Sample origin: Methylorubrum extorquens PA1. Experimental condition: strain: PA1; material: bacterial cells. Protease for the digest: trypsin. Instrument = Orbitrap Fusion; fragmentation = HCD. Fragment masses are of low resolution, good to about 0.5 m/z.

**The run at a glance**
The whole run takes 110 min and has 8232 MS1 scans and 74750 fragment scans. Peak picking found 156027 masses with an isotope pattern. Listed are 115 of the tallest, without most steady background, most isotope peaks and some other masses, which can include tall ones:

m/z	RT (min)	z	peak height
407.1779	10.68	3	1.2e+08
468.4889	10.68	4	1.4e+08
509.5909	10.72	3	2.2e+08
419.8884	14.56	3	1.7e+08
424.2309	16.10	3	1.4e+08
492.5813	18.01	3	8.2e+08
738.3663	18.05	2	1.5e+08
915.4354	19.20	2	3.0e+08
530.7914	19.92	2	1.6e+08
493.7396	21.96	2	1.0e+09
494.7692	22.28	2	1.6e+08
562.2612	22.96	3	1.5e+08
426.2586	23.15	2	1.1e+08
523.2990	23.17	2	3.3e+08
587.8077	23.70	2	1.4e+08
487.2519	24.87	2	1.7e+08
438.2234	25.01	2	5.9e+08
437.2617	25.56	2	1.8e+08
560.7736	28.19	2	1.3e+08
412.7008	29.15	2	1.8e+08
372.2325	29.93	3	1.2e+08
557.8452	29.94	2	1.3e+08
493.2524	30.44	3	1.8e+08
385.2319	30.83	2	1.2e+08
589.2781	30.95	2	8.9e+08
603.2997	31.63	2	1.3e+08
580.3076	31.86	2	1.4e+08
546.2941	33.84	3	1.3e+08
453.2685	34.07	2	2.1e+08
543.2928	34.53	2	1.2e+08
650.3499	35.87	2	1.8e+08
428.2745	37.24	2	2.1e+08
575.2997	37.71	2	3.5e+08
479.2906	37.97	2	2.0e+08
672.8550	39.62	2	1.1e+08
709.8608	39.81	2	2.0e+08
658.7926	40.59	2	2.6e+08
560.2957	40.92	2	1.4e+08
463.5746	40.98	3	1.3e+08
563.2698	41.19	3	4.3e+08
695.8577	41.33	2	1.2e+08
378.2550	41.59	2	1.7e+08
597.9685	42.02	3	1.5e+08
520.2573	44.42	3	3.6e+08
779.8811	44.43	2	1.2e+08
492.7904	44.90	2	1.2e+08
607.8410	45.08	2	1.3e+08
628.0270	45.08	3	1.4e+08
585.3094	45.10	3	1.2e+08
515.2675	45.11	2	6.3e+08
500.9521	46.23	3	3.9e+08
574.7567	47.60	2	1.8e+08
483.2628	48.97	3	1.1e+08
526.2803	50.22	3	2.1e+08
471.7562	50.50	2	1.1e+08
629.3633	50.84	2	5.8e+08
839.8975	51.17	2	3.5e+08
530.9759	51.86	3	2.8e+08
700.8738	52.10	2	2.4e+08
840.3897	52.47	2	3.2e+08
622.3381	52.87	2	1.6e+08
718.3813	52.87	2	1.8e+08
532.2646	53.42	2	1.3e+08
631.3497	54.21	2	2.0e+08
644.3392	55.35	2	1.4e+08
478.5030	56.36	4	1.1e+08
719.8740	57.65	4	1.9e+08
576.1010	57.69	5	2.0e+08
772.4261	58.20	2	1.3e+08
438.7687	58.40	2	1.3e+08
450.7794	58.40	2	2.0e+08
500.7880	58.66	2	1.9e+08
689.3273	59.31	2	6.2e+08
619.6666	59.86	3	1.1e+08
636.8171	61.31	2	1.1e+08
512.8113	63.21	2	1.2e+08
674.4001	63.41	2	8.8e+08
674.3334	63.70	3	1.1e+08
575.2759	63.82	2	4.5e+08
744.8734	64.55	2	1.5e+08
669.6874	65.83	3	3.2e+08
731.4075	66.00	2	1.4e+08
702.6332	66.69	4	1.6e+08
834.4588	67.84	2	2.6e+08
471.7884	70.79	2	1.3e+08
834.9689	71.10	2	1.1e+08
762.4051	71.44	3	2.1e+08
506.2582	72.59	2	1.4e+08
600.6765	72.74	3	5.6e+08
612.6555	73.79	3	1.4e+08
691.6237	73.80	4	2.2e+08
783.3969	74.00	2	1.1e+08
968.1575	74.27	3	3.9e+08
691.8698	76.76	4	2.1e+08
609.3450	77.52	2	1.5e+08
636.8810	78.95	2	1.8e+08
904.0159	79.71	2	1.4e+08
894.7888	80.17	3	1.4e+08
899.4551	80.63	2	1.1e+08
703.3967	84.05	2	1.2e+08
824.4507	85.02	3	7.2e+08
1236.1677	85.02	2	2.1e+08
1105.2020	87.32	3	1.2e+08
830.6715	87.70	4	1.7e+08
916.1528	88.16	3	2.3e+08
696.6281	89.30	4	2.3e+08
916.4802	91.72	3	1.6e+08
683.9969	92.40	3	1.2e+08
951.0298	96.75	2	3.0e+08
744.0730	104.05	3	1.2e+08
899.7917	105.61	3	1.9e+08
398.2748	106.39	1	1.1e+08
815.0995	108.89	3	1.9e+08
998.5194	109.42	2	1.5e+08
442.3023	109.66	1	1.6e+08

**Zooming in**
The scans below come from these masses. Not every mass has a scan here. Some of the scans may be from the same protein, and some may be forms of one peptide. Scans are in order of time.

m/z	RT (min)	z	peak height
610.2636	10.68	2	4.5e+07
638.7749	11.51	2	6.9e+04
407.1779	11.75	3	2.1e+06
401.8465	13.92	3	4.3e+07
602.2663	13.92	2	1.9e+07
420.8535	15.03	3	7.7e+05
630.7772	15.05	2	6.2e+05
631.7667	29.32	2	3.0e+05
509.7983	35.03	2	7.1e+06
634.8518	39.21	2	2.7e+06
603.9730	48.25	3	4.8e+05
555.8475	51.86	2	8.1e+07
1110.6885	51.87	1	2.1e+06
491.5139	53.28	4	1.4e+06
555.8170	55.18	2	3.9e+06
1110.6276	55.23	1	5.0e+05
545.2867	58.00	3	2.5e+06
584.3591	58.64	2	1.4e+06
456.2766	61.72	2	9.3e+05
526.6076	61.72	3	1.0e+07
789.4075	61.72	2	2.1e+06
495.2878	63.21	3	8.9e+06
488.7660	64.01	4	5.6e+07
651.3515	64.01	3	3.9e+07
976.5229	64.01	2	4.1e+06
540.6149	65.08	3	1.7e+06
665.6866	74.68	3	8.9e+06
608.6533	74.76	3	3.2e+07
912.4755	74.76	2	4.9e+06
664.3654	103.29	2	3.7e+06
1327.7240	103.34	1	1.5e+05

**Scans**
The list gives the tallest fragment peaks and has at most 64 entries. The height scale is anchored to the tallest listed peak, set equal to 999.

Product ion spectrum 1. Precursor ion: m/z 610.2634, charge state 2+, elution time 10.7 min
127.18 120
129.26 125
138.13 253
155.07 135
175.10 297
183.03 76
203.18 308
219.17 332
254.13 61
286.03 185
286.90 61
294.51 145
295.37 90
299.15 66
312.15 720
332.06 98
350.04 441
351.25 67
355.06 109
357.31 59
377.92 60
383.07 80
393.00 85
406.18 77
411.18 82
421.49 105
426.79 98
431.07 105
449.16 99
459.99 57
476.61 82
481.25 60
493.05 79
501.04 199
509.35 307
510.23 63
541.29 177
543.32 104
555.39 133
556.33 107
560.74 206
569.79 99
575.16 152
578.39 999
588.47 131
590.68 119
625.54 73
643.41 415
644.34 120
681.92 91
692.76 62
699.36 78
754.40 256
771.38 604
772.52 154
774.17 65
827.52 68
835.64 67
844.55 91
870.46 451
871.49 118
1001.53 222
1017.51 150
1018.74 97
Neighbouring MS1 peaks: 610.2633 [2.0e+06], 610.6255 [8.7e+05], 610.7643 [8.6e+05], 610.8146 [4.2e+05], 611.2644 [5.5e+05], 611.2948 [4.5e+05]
Ion assignments: 312.15 y2 | 643.41 y5 | 771.38 y6 | 870.46 y7 | 1017.51 y8 | 509.35 y8²⁺ | 203.18 b2 | 350.04 b3 | 449.16 b4 | 754.40 y6-NH3 | 332.06 b3-H2O | 175.10 y1 or a2 | 644.34 y5 13C | 772.52 y6 13C | 871.49 y7 13C
What it could be: {"AMM(ox)VQSEDHR": "likely, 80%", "AM(ox)MVQSEDHR": "long shot, 20%"}
The peaks do not settle the modification site.
Protein: Serine--glyoxylate aminotransferase (KEC54_10185, A0AAX3WMZ9, Methylorubrum extorquens)

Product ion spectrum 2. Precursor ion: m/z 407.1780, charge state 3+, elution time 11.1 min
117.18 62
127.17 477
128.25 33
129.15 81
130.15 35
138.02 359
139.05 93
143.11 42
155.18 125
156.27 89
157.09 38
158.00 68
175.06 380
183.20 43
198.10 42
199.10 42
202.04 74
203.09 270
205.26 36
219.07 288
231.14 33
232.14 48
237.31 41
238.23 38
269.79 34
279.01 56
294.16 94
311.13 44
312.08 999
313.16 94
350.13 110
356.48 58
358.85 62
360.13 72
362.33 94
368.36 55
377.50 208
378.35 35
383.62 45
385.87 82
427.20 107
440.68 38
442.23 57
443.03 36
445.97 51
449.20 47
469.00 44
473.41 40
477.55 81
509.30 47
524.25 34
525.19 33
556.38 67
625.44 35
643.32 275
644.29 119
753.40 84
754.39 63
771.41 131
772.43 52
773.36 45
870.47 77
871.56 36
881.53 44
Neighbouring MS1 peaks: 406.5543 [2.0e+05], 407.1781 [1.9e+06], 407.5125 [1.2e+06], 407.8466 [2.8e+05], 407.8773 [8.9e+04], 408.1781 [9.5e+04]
Ion assignments: 175.06 y1 | 312.08 y2 | 427.20 y3 | 556.38 y4 | 643.32 y5 | 771.41 y6 | 870.47 y7 | 219.07 b2 | 350.13 b3 | 449.20 b4 | 294.16 y2-H2O | 644.29 y5 13C | 772.43 y6 13C | 871.56 y7 13C
What it could be: {"AM(ox)MVQSEDHR": "toss-up, 60%", "AMM(ox)VQSEDHR": "toss-up, 40%"}
The peaks do not settle the modification site.
Protein: Serine--glyoxylate aminotransferase (KEC54_10185, A0AAX3WMZ9, Methylorubrum extorquens)

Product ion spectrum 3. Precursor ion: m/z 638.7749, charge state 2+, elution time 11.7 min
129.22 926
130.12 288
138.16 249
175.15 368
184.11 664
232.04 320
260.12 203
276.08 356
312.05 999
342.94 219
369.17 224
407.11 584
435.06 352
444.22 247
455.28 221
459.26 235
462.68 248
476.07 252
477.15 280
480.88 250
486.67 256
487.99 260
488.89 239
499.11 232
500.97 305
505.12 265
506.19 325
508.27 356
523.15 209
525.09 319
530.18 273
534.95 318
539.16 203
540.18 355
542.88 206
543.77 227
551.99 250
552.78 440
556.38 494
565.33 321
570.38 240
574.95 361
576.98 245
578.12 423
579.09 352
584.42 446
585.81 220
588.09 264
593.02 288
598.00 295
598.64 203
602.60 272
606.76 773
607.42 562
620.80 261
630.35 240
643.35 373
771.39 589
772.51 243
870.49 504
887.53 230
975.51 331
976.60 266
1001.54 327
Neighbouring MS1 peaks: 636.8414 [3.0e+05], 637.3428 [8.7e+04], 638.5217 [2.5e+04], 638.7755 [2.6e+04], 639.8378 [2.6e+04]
Ion assignments: 175.15 y1 | 312.05 y2 | 556.38 y4 | 643.35 y5 | 771.39 y6 | 870.49 y7 | 1001.54 y8 | 574.95 y9²⁺ | 129.22 b1 | 276.08 b2 | 407.11 b3 | 506.19 b4 | 551.99 b9²⁺ | 772.51 y6 13C
What it could be: {"(cam)-AM(ox)MVQSEDHR": "likely, 75%", "(cam)-AMM(ox)VQSEDHR": "long shot, 10%"}
The peaks do not settle the modification site.
Protein: Serine--glyoxylate aminotransferase (KEC54_10185, A0AAX3WMZ9, Methylorubrum extorquens)

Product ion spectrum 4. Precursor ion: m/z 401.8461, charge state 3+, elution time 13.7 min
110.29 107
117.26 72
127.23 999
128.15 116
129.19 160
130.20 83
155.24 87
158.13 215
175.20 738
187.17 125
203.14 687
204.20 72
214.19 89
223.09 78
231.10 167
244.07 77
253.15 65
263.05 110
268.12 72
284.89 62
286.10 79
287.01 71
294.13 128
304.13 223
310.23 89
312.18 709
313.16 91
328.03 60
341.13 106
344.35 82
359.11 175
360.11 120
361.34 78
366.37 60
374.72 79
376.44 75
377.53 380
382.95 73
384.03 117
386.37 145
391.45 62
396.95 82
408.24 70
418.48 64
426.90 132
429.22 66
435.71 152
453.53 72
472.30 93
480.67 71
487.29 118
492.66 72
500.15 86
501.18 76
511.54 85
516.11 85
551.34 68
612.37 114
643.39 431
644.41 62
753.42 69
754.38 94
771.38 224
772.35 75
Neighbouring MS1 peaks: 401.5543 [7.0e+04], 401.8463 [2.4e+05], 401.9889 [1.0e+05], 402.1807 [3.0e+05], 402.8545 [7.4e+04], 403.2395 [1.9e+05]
Ion assignments: 175.20 y1 | 312.18 y2 | 214.19 y3²⁺ | 643.39 y5 | 771.38 y6 | 386.37 y6²⁺ | 435.71 y7²⁺ | 203.14 b2 | 158.13 y1-NH3 | 754.38 y6-NH3 | 426.90 y7-H2O²⁺ | 644.41 y5 13C | 772.35 y6 13C
What it could be: {"AMMVQSEDHR": "near certain, 99%"}
Protein: Serine--glyoxylate aminotransferase (KEC54_10185, A0AAX3WMZ9, Methylorubrum extorquens)

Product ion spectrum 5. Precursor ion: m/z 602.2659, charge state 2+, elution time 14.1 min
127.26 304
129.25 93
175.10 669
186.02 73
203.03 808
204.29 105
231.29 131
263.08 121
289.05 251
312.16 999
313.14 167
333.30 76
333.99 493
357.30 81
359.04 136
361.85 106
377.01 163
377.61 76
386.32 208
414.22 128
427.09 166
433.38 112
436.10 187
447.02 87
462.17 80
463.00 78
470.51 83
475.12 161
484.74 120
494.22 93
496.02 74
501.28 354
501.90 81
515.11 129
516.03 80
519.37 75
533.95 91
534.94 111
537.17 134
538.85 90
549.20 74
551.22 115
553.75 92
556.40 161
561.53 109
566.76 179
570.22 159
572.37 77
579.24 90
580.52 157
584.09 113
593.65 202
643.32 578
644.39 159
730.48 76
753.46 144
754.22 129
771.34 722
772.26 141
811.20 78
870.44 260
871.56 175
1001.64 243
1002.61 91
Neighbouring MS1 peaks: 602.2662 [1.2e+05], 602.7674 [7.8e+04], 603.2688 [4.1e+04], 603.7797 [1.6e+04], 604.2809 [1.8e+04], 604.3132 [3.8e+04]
The same neutral mass as scan 4, at another charge and at about the same time. Shared peaks include scan 4's b2, y2, y5, y6 and y6²⁺.
Ion assignments: 312.16 y2 | 427.09 y3 | 643.32 y5 | 771.34 y6 | 386.32 y6²⁺ | 870.44 y7 | 501.28 y8²⁺ | 566.76 y9²⁺ | 203.03 b2 | 333.99 b3 | 186.02 b2-NH3 | 175.10 y1 or a2 | 644.39 y5 13C | 772.26 y6 13C | 871.56 y7 13C
What it could be: {"AMMVQSEDHR": "near certain, 99%"}
Protein: Serine--glyoxylate aminotransferase (KEC54_10185, A0AAX3WMZ9, Methylorubrum extorquens)

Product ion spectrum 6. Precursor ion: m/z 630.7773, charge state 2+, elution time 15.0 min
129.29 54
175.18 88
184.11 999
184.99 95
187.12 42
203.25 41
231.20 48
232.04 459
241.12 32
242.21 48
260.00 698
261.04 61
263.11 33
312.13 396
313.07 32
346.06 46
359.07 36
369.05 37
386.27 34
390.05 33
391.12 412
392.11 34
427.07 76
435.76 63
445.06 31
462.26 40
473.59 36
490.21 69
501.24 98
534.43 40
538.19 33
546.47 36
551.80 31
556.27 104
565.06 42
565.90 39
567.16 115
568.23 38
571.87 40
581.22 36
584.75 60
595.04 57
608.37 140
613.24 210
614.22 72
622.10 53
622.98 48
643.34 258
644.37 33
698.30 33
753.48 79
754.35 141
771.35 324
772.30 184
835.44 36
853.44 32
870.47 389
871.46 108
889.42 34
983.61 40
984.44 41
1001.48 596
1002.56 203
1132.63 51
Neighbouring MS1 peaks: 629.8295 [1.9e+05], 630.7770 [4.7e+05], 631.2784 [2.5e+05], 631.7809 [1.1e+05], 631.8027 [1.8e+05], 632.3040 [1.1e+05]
Compared with scan 5, this peptide measures about 57.02 Da heavier. The peaks in common include that scan's y2, y3, y5, y6, y6²⁺, y7, y8²⁺ and y9²⁺. Shifted by that mass: scan 5's b2 to 260.00, b3 to 391.12.
Ion assignments: 175.18 y1 | 312.13 y2 | 427.07 y3 | 556.27 y4 | 643.34 y5 | 771.35 y6 | 386.27 y6²⁺ | 870.47 y7 | 435.76 y7²⁺ | 1001.48 y8 | 501.24 y8²⁺ | 1132.63 y9 | 567.16 y9²⁺ | 260.00 b2 | 391.12 b3 | 490.21 b4 | 538.19 y4-H2O | 753.48 y6-H2O | 754.35 y6-NH3 | 853.44 y7-NH3 | 984.44 y8-NH3 | 242.21 b2-H2O | 232.04 a2 | 462.26 a4 | 392.11 b3 13C | 644.37 y5 13C | 772.30 y6 13C | 871.46 y7 13C | 1002.56 y8 13C
What it could be: {"(cam)-AMMVQSEDHR": "very likely, 85%", "another sequence or form": "long shot, 15%"}
Protein: Serine--glyoxylate aminotransferase (KEC54_10185, A0AAX3WMZ9, Methylorubrum extorquens)

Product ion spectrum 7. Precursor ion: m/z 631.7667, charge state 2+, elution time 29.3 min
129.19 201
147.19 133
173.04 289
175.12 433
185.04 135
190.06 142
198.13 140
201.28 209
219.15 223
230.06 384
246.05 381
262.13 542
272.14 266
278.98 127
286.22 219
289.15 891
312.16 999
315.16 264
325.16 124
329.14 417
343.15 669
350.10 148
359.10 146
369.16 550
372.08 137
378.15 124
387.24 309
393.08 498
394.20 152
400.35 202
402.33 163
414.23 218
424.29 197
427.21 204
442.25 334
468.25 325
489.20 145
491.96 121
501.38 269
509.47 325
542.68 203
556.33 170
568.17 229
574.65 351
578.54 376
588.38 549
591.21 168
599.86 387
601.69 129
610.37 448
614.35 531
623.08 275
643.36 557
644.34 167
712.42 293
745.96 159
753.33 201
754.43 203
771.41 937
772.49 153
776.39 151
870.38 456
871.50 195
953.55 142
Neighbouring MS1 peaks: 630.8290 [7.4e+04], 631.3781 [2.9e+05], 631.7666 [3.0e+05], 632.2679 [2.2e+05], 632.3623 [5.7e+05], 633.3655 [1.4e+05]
Against scan 6, the neutral mass is about 1.98 Da heavier. Recurring here: scan 6's y1, y2, y3, y4, y5, y6 and y7.
Ion assignments: 175.12 y1 | 312.16 y2 | 427.21 y3 | 556.33 y4 | 643.36 y5 | 771.41 y6 | 870.38 y7 | 509.47 y8²⁺ | 574.65 y9²⁺ | 246.05 b2 | 393.08 b3 | 753.33 y6-H2O | 394.20 b3 13C | 644.34 y5 13C | 772.49 y6 13C | 871.50 y7 13C
What it could be: {"(carb)-AMM(ox)VQSEDHR": "toss-up, 60%", "(carb)-AM(ox)MVQSEDHR": "long shot, 30%"}
The peaks do not settle the modification site.
Protein: Serine--glyoxylate aminotransferase (KEC54_10185, A0AAX3WMZ9, Methylorubrum extorquens)

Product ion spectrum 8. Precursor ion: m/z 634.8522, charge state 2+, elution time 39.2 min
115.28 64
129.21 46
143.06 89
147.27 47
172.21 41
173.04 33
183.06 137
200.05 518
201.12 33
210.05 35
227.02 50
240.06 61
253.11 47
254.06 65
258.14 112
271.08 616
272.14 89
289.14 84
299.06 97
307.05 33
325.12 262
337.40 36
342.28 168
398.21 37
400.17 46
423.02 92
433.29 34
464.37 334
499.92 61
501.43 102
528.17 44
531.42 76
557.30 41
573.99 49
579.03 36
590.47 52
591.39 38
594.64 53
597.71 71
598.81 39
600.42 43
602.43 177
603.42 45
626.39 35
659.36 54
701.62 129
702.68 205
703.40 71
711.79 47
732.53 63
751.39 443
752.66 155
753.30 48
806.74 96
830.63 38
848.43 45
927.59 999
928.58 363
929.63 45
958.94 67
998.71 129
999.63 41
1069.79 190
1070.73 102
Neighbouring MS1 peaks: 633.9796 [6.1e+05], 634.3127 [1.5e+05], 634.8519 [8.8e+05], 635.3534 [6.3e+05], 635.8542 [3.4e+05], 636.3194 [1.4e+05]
Ion assignments: 531.42 y5 | 602.43 y6 | 701.62 y7 | 830.63 y8 | 927.59 y9 | 464.37 y9²⁺ | 998.71 y10 | 499.92 y10²⁺ | 1069.79 y11 | 200.05 b2 | 271.08 b3 | 342.28 b4 | 183.06 b2-NH3 | 253.11 b3-H2O | 254.06 b3-NH3 | 325.12 b4-NH3 | 172.21 a2 | 603.42 y6 13C | 928.58 y9 13C | 999.63 y10 13C | 1070.73 y11 13C
What it could be: {"AQAAPEVAVTGVR": "near certain, 99%"}
Protein: Phosphoesterase HXTX (BK022_23180, A0A1S1P0Q7, Methylorubrum extorquens)

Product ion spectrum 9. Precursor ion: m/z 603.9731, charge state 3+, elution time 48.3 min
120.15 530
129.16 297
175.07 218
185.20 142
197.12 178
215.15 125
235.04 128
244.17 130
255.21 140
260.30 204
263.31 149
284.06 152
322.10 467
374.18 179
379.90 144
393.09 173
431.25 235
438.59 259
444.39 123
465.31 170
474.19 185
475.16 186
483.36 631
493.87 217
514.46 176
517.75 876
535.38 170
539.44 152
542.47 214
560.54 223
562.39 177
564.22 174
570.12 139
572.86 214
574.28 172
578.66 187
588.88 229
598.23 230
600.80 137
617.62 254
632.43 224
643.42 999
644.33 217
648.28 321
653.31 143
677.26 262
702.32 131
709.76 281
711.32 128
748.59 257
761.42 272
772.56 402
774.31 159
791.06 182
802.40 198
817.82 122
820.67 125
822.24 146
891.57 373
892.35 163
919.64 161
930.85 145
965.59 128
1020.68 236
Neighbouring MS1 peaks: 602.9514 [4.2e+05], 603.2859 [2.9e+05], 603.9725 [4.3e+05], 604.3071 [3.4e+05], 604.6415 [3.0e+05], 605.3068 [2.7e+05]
Ion assignments: 175.07 y1 | 643.42 y5 | 772.56 y6 | 517.75 y8²⁺ | 617.62 y10²⁺ | 709.76 y12²⁺ | 185.20 b2 | 393.09 b4 | 197.12 b4²⁺ | 648.28 b7 | 891.57 b9 | 322.10 y2 or b3 | 598.23 precursor-H2O³⁺ | 120.15 imm(F) | 644.33 y5 13C
What it could be: {"ALHAALAQDFEPSHFR": "near certain, 99%"}
Protein: Phosphoesterase HXTX (BK022_23180, A0A1S1P0Q7, Methylorubrum extorquens)

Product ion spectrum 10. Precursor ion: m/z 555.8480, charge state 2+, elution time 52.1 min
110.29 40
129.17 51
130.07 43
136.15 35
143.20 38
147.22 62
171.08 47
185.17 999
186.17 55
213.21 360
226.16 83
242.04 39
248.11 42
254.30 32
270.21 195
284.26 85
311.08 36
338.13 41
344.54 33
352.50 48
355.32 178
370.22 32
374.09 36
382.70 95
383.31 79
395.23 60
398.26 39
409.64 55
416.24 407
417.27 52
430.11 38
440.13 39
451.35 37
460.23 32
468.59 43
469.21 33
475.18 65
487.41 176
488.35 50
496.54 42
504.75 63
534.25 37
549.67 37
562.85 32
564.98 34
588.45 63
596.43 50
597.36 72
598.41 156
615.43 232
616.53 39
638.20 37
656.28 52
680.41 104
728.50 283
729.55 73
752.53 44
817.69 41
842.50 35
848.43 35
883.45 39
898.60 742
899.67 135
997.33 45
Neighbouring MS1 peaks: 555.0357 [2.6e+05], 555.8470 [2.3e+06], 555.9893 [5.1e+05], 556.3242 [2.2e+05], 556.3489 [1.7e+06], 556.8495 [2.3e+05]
Ion assignments: 147.22 y1 | 416.24 y4 | 487.41 y5 | 615.43 y6 | 728.50 y7 | 898.60 y9 | 213.21 b2 | 270.21 b3 | 383.31 b4 | 496.54 b5 | 129.17 y1-H2O | 398.26 y4-H2O | 597.36 y6-H2O | 598.41 y6-NH3 | 185.17 a2 | 355.32 a4 | 596.43 a6 | 417.27 y4 13C | 488.35 y5 13C | 616.53 y6 13C | 729.55 y7 13C | 899.67 y9 13C
What it could be: {"LVGLIQAPATK": "near certain, 99%"}
Protein: Large ribosomal subunit protein uL10 (rplJ, A9W8N6, Methylorubrum extorquens)

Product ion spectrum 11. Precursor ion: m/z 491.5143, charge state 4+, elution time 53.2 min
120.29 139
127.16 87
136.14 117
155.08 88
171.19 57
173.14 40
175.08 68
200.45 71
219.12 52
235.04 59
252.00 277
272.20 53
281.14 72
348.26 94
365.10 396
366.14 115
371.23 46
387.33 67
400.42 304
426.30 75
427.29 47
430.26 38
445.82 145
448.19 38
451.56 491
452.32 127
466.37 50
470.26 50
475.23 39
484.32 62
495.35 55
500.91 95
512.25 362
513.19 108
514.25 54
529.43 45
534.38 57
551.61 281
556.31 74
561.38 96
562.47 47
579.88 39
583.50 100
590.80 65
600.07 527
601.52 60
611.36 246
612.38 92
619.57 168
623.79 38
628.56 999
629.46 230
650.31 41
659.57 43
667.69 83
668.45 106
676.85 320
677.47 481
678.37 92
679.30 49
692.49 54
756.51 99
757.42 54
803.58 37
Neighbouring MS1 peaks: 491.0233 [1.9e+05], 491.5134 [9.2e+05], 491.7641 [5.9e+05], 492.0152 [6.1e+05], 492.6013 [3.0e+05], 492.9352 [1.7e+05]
Ion assignments: 175.08 y1 | 561.38 y4 | 500.91 y8²⁺ | 551.61 y9²⁺ | 600.07 y10²⁺ | 400.42 y10³⁺ | 628.56 y11²⁺ | 676.85 y12²⁺ | 451.56 y12³⁺ | 252.00 b2 | 365.10 b3 | 512.25 b4 | 611.36 b5 | 619.57 y11-H2O²⁺ | 235.04 b2-NH3 | 348.26 b3-NH3 | 495.35 b4-NH3 | 120.29 imm(F) | 366.14 b3 13C | 513.19 b4 13C | 562.47 y4 13C | 612.38 b5 13C
What it could be: {"NHLFVPGPTNIPDRVMR": "near certain, 99%"}
Protein: Serine--glyoxylate aminotransferase (KEC54_10185, A0AAX3WMZ9, Methylorubrum extorquens)

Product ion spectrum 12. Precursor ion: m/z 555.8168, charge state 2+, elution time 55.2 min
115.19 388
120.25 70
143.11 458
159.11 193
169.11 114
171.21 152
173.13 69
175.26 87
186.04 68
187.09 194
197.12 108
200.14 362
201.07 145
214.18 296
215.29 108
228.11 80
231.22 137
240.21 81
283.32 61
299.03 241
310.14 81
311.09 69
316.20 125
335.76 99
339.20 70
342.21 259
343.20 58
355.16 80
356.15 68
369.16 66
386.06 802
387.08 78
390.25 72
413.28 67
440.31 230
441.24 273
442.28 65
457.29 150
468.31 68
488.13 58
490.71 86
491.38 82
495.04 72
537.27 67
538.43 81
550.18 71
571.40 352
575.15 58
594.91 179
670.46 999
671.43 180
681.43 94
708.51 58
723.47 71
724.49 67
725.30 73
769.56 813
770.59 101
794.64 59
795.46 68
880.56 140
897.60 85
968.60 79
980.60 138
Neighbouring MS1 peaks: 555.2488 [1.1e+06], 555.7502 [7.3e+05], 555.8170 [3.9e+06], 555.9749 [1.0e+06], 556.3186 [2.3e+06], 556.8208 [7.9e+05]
Ion assignments: 457.29 y5 | 571.40 y6 | 670.46 y7 | 335.76 y7²⁺ | 769.56 y8 | 897.60 y9 | 968.60 y10 | 143.11 b1 | 214.18 b2 | 342.21 b3 | 441.24 b4 | 725.30 b7 | 200.14 y2-H2O | 369.16 y4-NH3 | 440.31 y5-NH3 | 880.56 y9-NH3 | 197.12 b2-NH3 | 708.51 b7-NH3 | 115.19 a1 | 413.28 a4 | 442.28 b4 13C | 671.43 y7 13C | 770.59 y8 13C
What it could be: {"(carb)-VAQVVNAPAAK": "very likely, 85%", "another sequence or form": "long shot, 15%"}
Protein: Large ribosomal subunit protein uL10 (rplJ, A9W8N6, Methylorubrum extorquens)

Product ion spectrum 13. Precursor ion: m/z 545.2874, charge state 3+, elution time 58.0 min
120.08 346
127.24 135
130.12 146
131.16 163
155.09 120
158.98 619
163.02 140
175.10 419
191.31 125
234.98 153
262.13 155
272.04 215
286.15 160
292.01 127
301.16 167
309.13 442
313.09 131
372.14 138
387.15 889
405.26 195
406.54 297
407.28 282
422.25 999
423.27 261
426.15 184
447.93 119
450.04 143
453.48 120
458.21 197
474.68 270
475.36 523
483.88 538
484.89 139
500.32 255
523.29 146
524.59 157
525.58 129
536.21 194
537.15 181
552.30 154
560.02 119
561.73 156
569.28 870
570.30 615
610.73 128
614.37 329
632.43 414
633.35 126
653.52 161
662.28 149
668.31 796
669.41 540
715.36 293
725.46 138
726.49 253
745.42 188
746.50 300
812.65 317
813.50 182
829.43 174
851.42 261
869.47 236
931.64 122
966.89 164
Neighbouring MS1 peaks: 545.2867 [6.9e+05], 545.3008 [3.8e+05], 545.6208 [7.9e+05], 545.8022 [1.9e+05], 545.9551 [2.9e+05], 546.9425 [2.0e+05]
Ion assignments: 175.10 y1 | 387.15 y3 | 500.32 y4 | 614.37 y5 | 715.36 y6 | 869.47 y8 | 483.88 y9²⁺ | 309.13 b2 | 155.09 b2²⁺ | 422.25 b3 | 569.28 b4 | 668.31 b5 | 552.30 b4-NH3 | 120.08 imm(F) | 423.27 b3 13C
What it could be: {"(cam)-NHLFVPGPTNIPDR": "likely, 75%", "another sequence or form": "long shot, 25%"}
Protein: Serine--glyoxylate aminotransferase (KEC54_10185, A0AAX3WMZ9, Methylorubrum extorquens), if the peptide is right

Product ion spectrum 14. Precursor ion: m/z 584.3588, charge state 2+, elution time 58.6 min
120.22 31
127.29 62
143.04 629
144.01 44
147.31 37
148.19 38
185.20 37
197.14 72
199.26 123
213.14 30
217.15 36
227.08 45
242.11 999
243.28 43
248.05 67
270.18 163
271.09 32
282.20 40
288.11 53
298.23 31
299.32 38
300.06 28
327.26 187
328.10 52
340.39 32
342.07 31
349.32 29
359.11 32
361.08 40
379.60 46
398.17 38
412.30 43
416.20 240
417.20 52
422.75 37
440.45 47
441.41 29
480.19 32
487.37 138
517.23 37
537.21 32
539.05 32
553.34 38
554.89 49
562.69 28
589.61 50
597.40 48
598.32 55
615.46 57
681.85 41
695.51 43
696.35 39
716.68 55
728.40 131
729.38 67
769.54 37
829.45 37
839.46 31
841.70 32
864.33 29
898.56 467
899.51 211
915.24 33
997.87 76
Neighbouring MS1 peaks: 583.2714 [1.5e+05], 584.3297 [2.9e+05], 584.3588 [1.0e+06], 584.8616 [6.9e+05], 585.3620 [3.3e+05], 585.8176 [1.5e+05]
Relative to scan 10, the neutral mass is about 57.02 Da heavier. Shared peaks include scan 10's y1, y4, y5, y6, y7 and y9. Shifted by that mass: scan 10's b2 to 270.18, b3 to 327.26, b4 to 440.45, b5 to 553.34.
Ion assignments: 147.31 y1 | 248.05 y2 | 416.20 y4 | 487.37 y5 | 615.46 y6 | 728.40 y7 | 841.70 y8 | 898.56 y9 | 270.18 b2 | 327.26 b3 | 440.45 b4 | 553.34 b5 | 597.40 y6-H2O | 598.32 y6-NH3 | 143.04 a1 | 242.11 a2 | 417.20 y4 13C | 729.38 y7 13C | 899.51 y9 13C
What it could be: {"(cam)-LVGLIQAPATK": "very likely, 85%", "another sequence or form": "long shot, 15%"}
Protein: Large ribosomal subunit protein uL10 (rplJ, A9W8N6, Methylorubrum extorquens)

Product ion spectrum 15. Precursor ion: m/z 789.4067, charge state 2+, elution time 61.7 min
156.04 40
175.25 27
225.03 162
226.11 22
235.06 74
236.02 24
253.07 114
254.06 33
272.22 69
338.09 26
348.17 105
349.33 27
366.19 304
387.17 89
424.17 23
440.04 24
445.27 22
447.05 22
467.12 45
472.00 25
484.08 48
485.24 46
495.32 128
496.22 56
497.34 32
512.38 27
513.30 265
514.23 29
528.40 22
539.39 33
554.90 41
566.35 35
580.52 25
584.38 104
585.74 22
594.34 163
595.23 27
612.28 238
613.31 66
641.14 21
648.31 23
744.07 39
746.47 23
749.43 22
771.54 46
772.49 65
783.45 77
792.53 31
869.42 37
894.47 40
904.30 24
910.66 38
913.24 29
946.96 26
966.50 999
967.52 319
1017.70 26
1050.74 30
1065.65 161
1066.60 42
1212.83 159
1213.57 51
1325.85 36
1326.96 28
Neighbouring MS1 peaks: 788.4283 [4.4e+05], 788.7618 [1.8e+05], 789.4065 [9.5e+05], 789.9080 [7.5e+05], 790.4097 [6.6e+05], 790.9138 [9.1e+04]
Ion assignments: 175.25 y1 | 387.17 y3 | 869.42 y8 | 966.50 y9 | 1065.65 y10 | 1212.83 y11 | 1325.85 y12 | 253.07 b2 | 366.19 b3 | 513.30 b4 | 612.28 b5 | 272.22 y2-H2O | 235.06 b2-H2O | 348.17 b3-H2O | 495.32 b4-H2O | 594.34 b5-H2O | 749.43 b7-NH3 | 225.03 a2 | 584.38 a5 | 514.23 b4 13C | 613.31 b5 13C | 967.52 y9 13C | 1066.60 y10 13C | 1326.96 y12 13C
What it could be: {"N(deam)HLFVPGPTNIPDR": "very likely, 95%"}
Protein: Serine--glyoxylate aminotransferase (KEC54_10185, A0AAX3WMZ9, Methylorubrum extorquens)

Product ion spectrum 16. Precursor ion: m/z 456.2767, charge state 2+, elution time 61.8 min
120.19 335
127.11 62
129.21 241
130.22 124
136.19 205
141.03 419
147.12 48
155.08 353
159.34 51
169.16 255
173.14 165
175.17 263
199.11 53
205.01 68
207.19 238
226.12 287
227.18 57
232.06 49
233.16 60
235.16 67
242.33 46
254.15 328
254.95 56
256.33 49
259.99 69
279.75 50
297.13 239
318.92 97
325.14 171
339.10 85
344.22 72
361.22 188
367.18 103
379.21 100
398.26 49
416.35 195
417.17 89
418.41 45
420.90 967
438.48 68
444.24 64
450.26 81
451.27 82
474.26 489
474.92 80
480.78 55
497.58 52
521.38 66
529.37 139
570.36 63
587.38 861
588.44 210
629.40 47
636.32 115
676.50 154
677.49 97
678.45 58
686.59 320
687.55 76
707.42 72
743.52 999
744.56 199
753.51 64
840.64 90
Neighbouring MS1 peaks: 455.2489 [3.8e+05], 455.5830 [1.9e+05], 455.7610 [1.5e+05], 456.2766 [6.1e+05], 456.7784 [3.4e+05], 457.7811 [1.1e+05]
Ion assignments: 175.17 y1 | 361.22 y2 | 474.26 y3 | 587.38 y4 | 686.59 y5 | 743.52 y6 | 840.64 y7 | 420.90 y7²⁺ | 169.16 b2 | 226.12 b3 | 325.14 b4 | 344.22 y2-NH3 | 570.36 y4-NH3 | 141.03 a2 | 588.44 y4 13C | 687.55 y5 13C | 744.56 y6 13C
What it could be: {"APGVLLWR": "near certain, 99%"}
Protein: Phosphoesterase HXTX (BK022_23180, A0A1S1P0Q7, Methylorubrum extorquens)

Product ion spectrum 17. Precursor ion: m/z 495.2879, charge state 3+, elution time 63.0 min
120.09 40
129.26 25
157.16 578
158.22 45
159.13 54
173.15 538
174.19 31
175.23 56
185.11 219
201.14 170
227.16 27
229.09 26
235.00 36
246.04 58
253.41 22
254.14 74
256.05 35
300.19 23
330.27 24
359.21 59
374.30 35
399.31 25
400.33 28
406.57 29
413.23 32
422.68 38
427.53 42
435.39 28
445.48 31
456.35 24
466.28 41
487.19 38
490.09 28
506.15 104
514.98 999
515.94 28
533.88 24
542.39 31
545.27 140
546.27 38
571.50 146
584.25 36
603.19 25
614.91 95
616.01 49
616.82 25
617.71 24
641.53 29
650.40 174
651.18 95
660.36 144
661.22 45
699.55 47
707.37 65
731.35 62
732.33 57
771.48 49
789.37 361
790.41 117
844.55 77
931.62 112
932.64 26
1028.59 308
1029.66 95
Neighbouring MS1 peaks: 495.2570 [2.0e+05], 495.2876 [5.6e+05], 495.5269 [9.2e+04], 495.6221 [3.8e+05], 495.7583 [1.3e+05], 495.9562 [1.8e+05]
Ion assignments: 374.30 y3 | 731.35 y6 | 844.55 y7 | 422.68 y7²⁺ | 931.62 y8 | 466.28 y8²⁺ | 1028.59 y9 | 514.98 y9²⁺ | 571.50 y10²⁺ | 614.91 y11²⁺ | 650.40 y12²⁺ | 185.11 b2 | 456.35 b5 | 201.14 y2-NH3 | 660.36 b13-H2O²⁺ | 157.16 a2 | 506.15 y9-H2O²⁺ or y9-NH3²⁺ | 932.64 y8 13C | 1029.66 y9 13C
What it could be: {"ALASLPSLDELRAK": "near certain, 99%"}
Protein: Large ribosomal subunit protein uL10 (rplJ, A9W8N6, Methylorubrum extorquens)

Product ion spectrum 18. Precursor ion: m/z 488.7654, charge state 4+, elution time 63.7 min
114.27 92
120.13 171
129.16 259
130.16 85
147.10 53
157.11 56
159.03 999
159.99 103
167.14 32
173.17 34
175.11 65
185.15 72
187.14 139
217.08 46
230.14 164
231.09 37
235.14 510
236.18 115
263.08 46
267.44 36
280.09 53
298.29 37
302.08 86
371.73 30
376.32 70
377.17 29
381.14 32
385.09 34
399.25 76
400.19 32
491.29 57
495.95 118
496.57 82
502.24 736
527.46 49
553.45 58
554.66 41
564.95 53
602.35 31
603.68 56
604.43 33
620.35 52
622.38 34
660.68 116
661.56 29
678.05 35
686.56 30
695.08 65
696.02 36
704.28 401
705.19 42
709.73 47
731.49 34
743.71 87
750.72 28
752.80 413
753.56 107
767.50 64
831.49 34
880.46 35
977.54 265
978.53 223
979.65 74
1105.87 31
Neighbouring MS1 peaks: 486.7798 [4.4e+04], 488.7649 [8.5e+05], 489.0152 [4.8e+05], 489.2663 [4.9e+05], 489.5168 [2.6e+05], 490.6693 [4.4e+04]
Ion assignments: 147.10 y1 | 376.32 y3 | 491.29 y4 | 620.35 y5 | 767.50 y6 | 880.46 y7 | 977.54 y8 | 553.45 y9²⁺ | 660.68 y11²⁺ | 704.28 y12²⁺ | 752.80 y13²⁺ | 502.24 y13³⁺ | 187.14 b2 | 302.08 b3 | 731.49 b13²⁺ | 129.16 y1-H2O | 602.35 y5-H2O | 743.71 y13-H2O²⁺ | 159.03 a2 | 120.13 imm(F)
What it could be: {"SVDFPSLTKPLFEDTKK": "near certain, 99%"}
Protein: Serine--glyoxylate aminotransferase (KEC54_10185, A0AAX3WMZ9, Methylorubrum extorquens)

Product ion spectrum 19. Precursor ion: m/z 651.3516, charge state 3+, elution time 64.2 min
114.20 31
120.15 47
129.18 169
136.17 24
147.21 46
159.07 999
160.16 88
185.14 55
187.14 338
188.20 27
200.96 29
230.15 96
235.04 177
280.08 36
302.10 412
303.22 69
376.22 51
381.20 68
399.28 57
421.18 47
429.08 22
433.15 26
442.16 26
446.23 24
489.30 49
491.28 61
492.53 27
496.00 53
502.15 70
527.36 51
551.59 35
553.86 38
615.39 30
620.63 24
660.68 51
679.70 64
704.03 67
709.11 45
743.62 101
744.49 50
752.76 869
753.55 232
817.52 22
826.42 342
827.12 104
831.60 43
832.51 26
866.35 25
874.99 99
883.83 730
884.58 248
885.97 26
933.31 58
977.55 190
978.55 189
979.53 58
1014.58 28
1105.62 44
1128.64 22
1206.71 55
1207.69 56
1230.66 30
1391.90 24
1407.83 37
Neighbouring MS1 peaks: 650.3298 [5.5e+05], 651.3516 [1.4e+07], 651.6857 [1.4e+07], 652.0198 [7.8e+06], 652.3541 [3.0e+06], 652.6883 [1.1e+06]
The same neutral mass as scan 18, at another charge. The peaks in common include that scan's b3, y1, y3, y4, y8, y11²⁺, y12²⁺ and y13²⁺.
Ion assignments: 147.21 y1 | 376.22 y3 | 491.28 y4 | 977.55 y8 | 489.30 y8²⁺ | 1105.62 y9 | 1206.71 y10 | 660.68 y11²⁺ | 704.03 y12²⁺ | 752.76 y13²⁺ | 826.42 y14²⁺ | 883.83 y15²⁺ | 933.31 y16²⁺ | 187.14 b2 | 302.10 b3 | 129.18 y1-H2O | 743.62 y13-H2O²⁺ | 159.07 a2 | 120.15 imm(F)
What it could be: {"SVDFPSLTKPLFEDTKK": "near certain, 99%"}
Protein: Serine--glyoxylate aminotransferase (KEC54_10185, A0AAX3WMZ9, Methylorubrum extorquens)

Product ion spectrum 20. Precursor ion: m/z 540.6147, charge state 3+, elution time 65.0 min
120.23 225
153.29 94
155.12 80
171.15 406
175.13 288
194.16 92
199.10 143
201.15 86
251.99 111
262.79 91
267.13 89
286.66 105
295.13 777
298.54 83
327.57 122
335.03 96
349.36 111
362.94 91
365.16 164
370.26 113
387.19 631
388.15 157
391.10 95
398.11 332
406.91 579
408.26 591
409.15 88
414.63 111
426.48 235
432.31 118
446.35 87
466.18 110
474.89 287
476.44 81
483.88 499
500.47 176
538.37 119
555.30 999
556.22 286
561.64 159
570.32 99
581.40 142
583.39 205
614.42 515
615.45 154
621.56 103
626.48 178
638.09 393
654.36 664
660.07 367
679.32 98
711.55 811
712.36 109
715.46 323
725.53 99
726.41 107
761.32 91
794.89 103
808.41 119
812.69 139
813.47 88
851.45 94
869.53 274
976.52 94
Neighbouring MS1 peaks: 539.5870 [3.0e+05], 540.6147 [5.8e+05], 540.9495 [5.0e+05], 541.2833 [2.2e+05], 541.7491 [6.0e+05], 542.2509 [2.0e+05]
Against scan 15, the neutral mass is about 42.02 Da heavier. Recurring here: that scan's y1, y3 and y8. Shifted by that mass: scan 15's b2 to 295.13, b3 to 408.26, b4 to 555.30, b5 to 654.36.
Ion assignments: 175.13 y1 | 387.19 y3 | 194.16 y3²⁺ | 500.47 y4 | 614.42 y5 | 715.46 y6 | 406.91 y7²⁺ | 869.53 y8 | 483.88 y9²⁺ | 295.13 b2 | 408.26 b3 | 555.30 b4 | 654.36 b5 | 808.41 b7 | 370.26 y3-NH3 | 267.13 a2 | 120.23 imm(F) | 388.15 y3 13C | 409.15 b3 13C | 556.22 b4 13C | 615.45 y5 13C
What it could be: {"(carb)-NHLFVPGPTNIPDR": "likely, 75%", "another sequence or form": "long shot, 25%"}
Protein: Serine--glyoxylate aminotransferase (KEC54_10185, A0AAX3WMZ9, Methylorubrum extorquens), if the peptide is right

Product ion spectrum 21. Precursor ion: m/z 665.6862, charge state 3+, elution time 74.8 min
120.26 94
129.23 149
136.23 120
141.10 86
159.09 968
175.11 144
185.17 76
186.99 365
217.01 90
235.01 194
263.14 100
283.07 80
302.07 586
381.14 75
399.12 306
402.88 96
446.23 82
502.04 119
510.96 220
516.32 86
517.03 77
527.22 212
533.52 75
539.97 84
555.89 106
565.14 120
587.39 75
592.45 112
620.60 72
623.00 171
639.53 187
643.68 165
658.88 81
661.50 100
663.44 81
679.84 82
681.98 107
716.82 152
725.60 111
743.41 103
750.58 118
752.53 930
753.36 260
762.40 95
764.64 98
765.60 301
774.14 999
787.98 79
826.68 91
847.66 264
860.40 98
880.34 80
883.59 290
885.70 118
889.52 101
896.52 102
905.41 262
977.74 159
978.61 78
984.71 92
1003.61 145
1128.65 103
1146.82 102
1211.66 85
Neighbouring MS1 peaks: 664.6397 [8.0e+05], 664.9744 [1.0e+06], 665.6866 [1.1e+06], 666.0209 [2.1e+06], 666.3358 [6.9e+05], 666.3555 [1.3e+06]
Ion assignments: 663.44 y5 | 510.96 y8²⁺ | 681.98 y11²⁺ | 725.60 y12²⁺ | 774.14 y13²⁺ | 847.66 y14²⁺ | 186.99 b2 | 302.07 b3 | 159.09 a2 | 516.32 y4-H2O or y13³⁺ | 905.41 y7-H2O or y15²⁺ | 120.26 imm(F)
What it could be: {"SVDFPSLTKPLFEDTK(carb)K": "toss-up, 40%", "SVDFPSLTK(carb)PLFEDTKK": "long shot, 30%", "SVDFPSLTKPLFEDTKK(carb)": "long shot, 10%", "another sequence or form": "long shot, 20%"}
The peaks do not settle the modification site.
Protein: Serine--glyoxylate aminotransferase (KEC54_10185, A0AAX3WMZ9, Methylorubrum extorquens), if the peptide is right

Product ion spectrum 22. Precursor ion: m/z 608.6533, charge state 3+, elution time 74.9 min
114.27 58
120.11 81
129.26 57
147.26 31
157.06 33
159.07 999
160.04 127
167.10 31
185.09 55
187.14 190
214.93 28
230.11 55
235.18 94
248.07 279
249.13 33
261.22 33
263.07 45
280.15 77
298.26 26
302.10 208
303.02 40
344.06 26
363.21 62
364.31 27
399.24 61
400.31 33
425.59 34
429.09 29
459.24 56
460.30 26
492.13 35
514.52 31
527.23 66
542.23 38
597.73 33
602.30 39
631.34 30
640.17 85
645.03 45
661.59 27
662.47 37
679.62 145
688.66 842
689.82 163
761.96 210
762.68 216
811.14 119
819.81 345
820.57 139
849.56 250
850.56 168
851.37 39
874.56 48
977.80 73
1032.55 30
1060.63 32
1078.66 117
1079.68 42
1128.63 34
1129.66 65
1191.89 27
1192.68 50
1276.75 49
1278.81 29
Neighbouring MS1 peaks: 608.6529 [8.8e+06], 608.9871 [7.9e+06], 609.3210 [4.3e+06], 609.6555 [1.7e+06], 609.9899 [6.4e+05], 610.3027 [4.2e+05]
Compared with scan 18, this peptide measures about 128.09 Da lighter. Recurring here: that scan's b2, b3 and y1. Moved by the same mass, divided by the ion's charge: scan 18's y3 to 248.07 (y2 here), y4 to 363.21 (y3 here), y5 to 492.13 (y4 here), y8 to 849.56 (y7 here), y12²⁺ to 640.17 (y11²⁺ here).
Ion assignments: 147.26 y1 | 248.07 y2 | 363.21 y3 | 492.13 y4 | 849.56 y7 | 1078.66 y9 | 1191.89 y10 | 1278.81 y11 | 640.17 y11²⁺ | 688.66 y12²⁺ | 761.96 y13²⁺ | 819.81 y14²⁺ | 187.14 b2 | 302.10 b3 | 230.11 y2-H2O | 1060.63 y9-H2O | 679.62 y12-H2O²⁺ | 159.07 a2 | 120.11 imm(F) | 850.56 y7 13C | 1079.68 y9 13C
What it could be: {"SVDFPSLTKPLFEDTK": "near certain, 99%"}
Protein: Serine--glyoxylate aminotransferase (KEC54_10185, A0AAX3WMZ9, Methylorubrum extorquens)

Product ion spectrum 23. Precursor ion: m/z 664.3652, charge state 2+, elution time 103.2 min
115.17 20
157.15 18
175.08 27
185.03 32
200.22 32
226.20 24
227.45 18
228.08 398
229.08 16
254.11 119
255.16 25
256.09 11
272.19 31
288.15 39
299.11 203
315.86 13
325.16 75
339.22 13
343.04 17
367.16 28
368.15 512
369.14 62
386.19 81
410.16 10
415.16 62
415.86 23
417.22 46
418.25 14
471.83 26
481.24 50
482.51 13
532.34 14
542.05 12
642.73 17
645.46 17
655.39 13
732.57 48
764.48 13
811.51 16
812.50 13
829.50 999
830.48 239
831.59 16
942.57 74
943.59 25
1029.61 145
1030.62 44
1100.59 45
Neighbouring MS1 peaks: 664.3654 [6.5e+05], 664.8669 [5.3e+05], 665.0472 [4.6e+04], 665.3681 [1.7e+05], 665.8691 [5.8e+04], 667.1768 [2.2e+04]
Ion assignments: 175.08 y1 | 288.15 y2 | 417.22 y3 | 367.16 y6²⁺ | 829.50 y7 | 415.16 y7²⁺ | 942.57 y8 | 471.83 y8²⁺ | 1029.61 y9 | 1100.59 y10 | 115.17 b1 | 228.08 b2 | 299.11 b3 | 386.19 b4 | 368.15 b4-H2O | 481.24 b5-H2O | 200.22 a2 | 418.25 y3 13C | 830.48 y7 13C | 943.59 y8 13C | 1030.62 y9 13C
What it could be: {"(carb)-ALASLPSLDELR": "very likely, 85%", "another sequence or form": "long shot, 15%"}
Protein: Large ribosomal subunit protein uL10 (rplJ, A9W8N6, Methylorubrum extorquens)

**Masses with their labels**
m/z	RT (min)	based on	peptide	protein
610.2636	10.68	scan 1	AMM(ox)VQSEDHR (site uncertain)	Serine--glyoxylate aminotransferase (A0AAX3WMZ9)
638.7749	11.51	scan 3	(cam)-AM(ox)MVQSEDHR (site uncertain)	Serine--glyoxylate aminotransferase (A0AAX3WMZ9)
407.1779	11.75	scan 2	AM(ox)MVQSEDHR (site uncertain)	Serine--glyoxylate aminotransferase (A0AAX3WMZ9)
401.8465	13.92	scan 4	AMMVQSEDHR	Serine--glyoxylate aminotransferase (A0AAX3WMZ9)
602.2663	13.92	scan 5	AMMVQSEDHR	Serine--glyoxylate aminotransferase (A0AAX3WMZ9)
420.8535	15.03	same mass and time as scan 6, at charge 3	(cam)-AMMVQSEDHR	Serine--glyoxylate aminotransferase (A0AAX3WMZ9)
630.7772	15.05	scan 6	(cam)-AMMVQSEDHR	Serine--glyoxylate aminotransferase (A0AAX3WMZ9)
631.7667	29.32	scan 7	(carb)-AMM(ox)VQSEDHR (site uncertain)	Serine--glyoxylate aminotransferase (A0AAX3WMZ9)
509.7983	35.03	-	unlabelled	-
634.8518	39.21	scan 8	AQAAPEVAVTGVR	Phosphoesterase HXTX (A0A1S1P0Q7)
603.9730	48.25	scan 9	ALHAALAQDFEPSHFR	Phosphoesterase HXTX (A0A1S1P0Q7)
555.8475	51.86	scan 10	LVGLIQAPATK	rplJ
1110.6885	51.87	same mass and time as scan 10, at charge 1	LVGLIQAPATK	rplJ
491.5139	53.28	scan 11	NHLFVPGPTNIPDRVMR	Serine--glyoxylate aminotransferase (A0AAX3WMZ9)
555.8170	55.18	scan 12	(carb)-VAQVVNAPAAK	rplJ
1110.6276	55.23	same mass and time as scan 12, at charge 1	(carb)-VAQVVNAPAAK	rplJ
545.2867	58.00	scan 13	(cam)-NHLFVPGPTNIPDR (uncertain)	Serine--glyoxylate aminotransferase (A0AAX3WMZ9), if the peptide is right
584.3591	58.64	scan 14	(cam)-LVGLIQAPATK	rplJ
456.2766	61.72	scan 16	APGVLLWR	Phosphoesterase HXTX (A0A1S1P0Q7)
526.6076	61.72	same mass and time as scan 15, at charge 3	N(deam)HLFVPGPTNIPDR	Serine--glyoxylate aminotransferase (A0AAX3WMZ9)
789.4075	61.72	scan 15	N(deam)HLFVPGPTNIPDR	Serine--glyoxylate aminotransferase (A0AAX3WMZ9)
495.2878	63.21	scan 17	ALASLPSLDELRAK	rplJ
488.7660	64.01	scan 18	SVDFPSLTKPLFEDTKK	Serine--glyoxylate aminotransferase (A0AAX3WMZ9)
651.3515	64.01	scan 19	SVDFPSLTKPLFEDTKK	Serine--glyoxylate aminotransferase (A0AAX3WMZ9)
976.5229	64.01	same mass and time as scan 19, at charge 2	SVDFPSLTKPLFEDTKK	Serine--glyoxylate aminotransferase (A0AAX3WMZ9)
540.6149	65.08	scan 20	(carb)-NHLFVPGPTNIPDR (uncertain)	Serine--glyoxylate aminotransferase (A0AAX3WMZ9), if the peptide is right
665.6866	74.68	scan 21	SVDFPSLTKPLFEDTK(carb)K (only a guess)	Serine--glyoxylate aminotransferase (A0AAX3WMZ9), if the peptide is right
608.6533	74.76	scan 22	SVDFPSLTKPLFEDTK	Serine--glyoxylate aminotransferase (A0AAX3WMZ9)
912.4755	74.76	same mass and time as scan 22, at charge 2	SVDFPSLTKPLFEDTK	Serine--glyoxylate aminotransferase (A0AAX3WMZ9)
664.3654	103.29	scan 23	(carb)-ALASLPSLDELR	rplJ
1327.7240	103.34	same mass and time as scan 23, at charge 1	(carb)-ALASLPSLDELR	rplJ

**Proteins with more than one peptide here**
- Scans 1, 2, 3, 4, 5, 6, 7, 11, 15, 18, 19 and 22: 5 peptides of Serine--glyoxylate aminotransferase (KEC54_10185, A0AAX3WMZ9, Methylorubrum extorquens). These scans cover residues 10-53 of its 402 residues. Scans 13, 20 and 21 may belong here too.
- Scans 8, 9 and 16: 3 peptides of Phosphoesterase HXTX (BK022_23180, A0A1S1P0Q7, Methylorubrum extorquens). These scans cover residues 64-76 and 131-154 of its 172 residues.
- Scans 10, 12, 14, 17 and 23: 4 peptides of Large ribosomal subunit protein uL10 (rplJ, A9W8N6, Methylorubrum extorquens). These scans cover residues 122-157 of its 172 residues.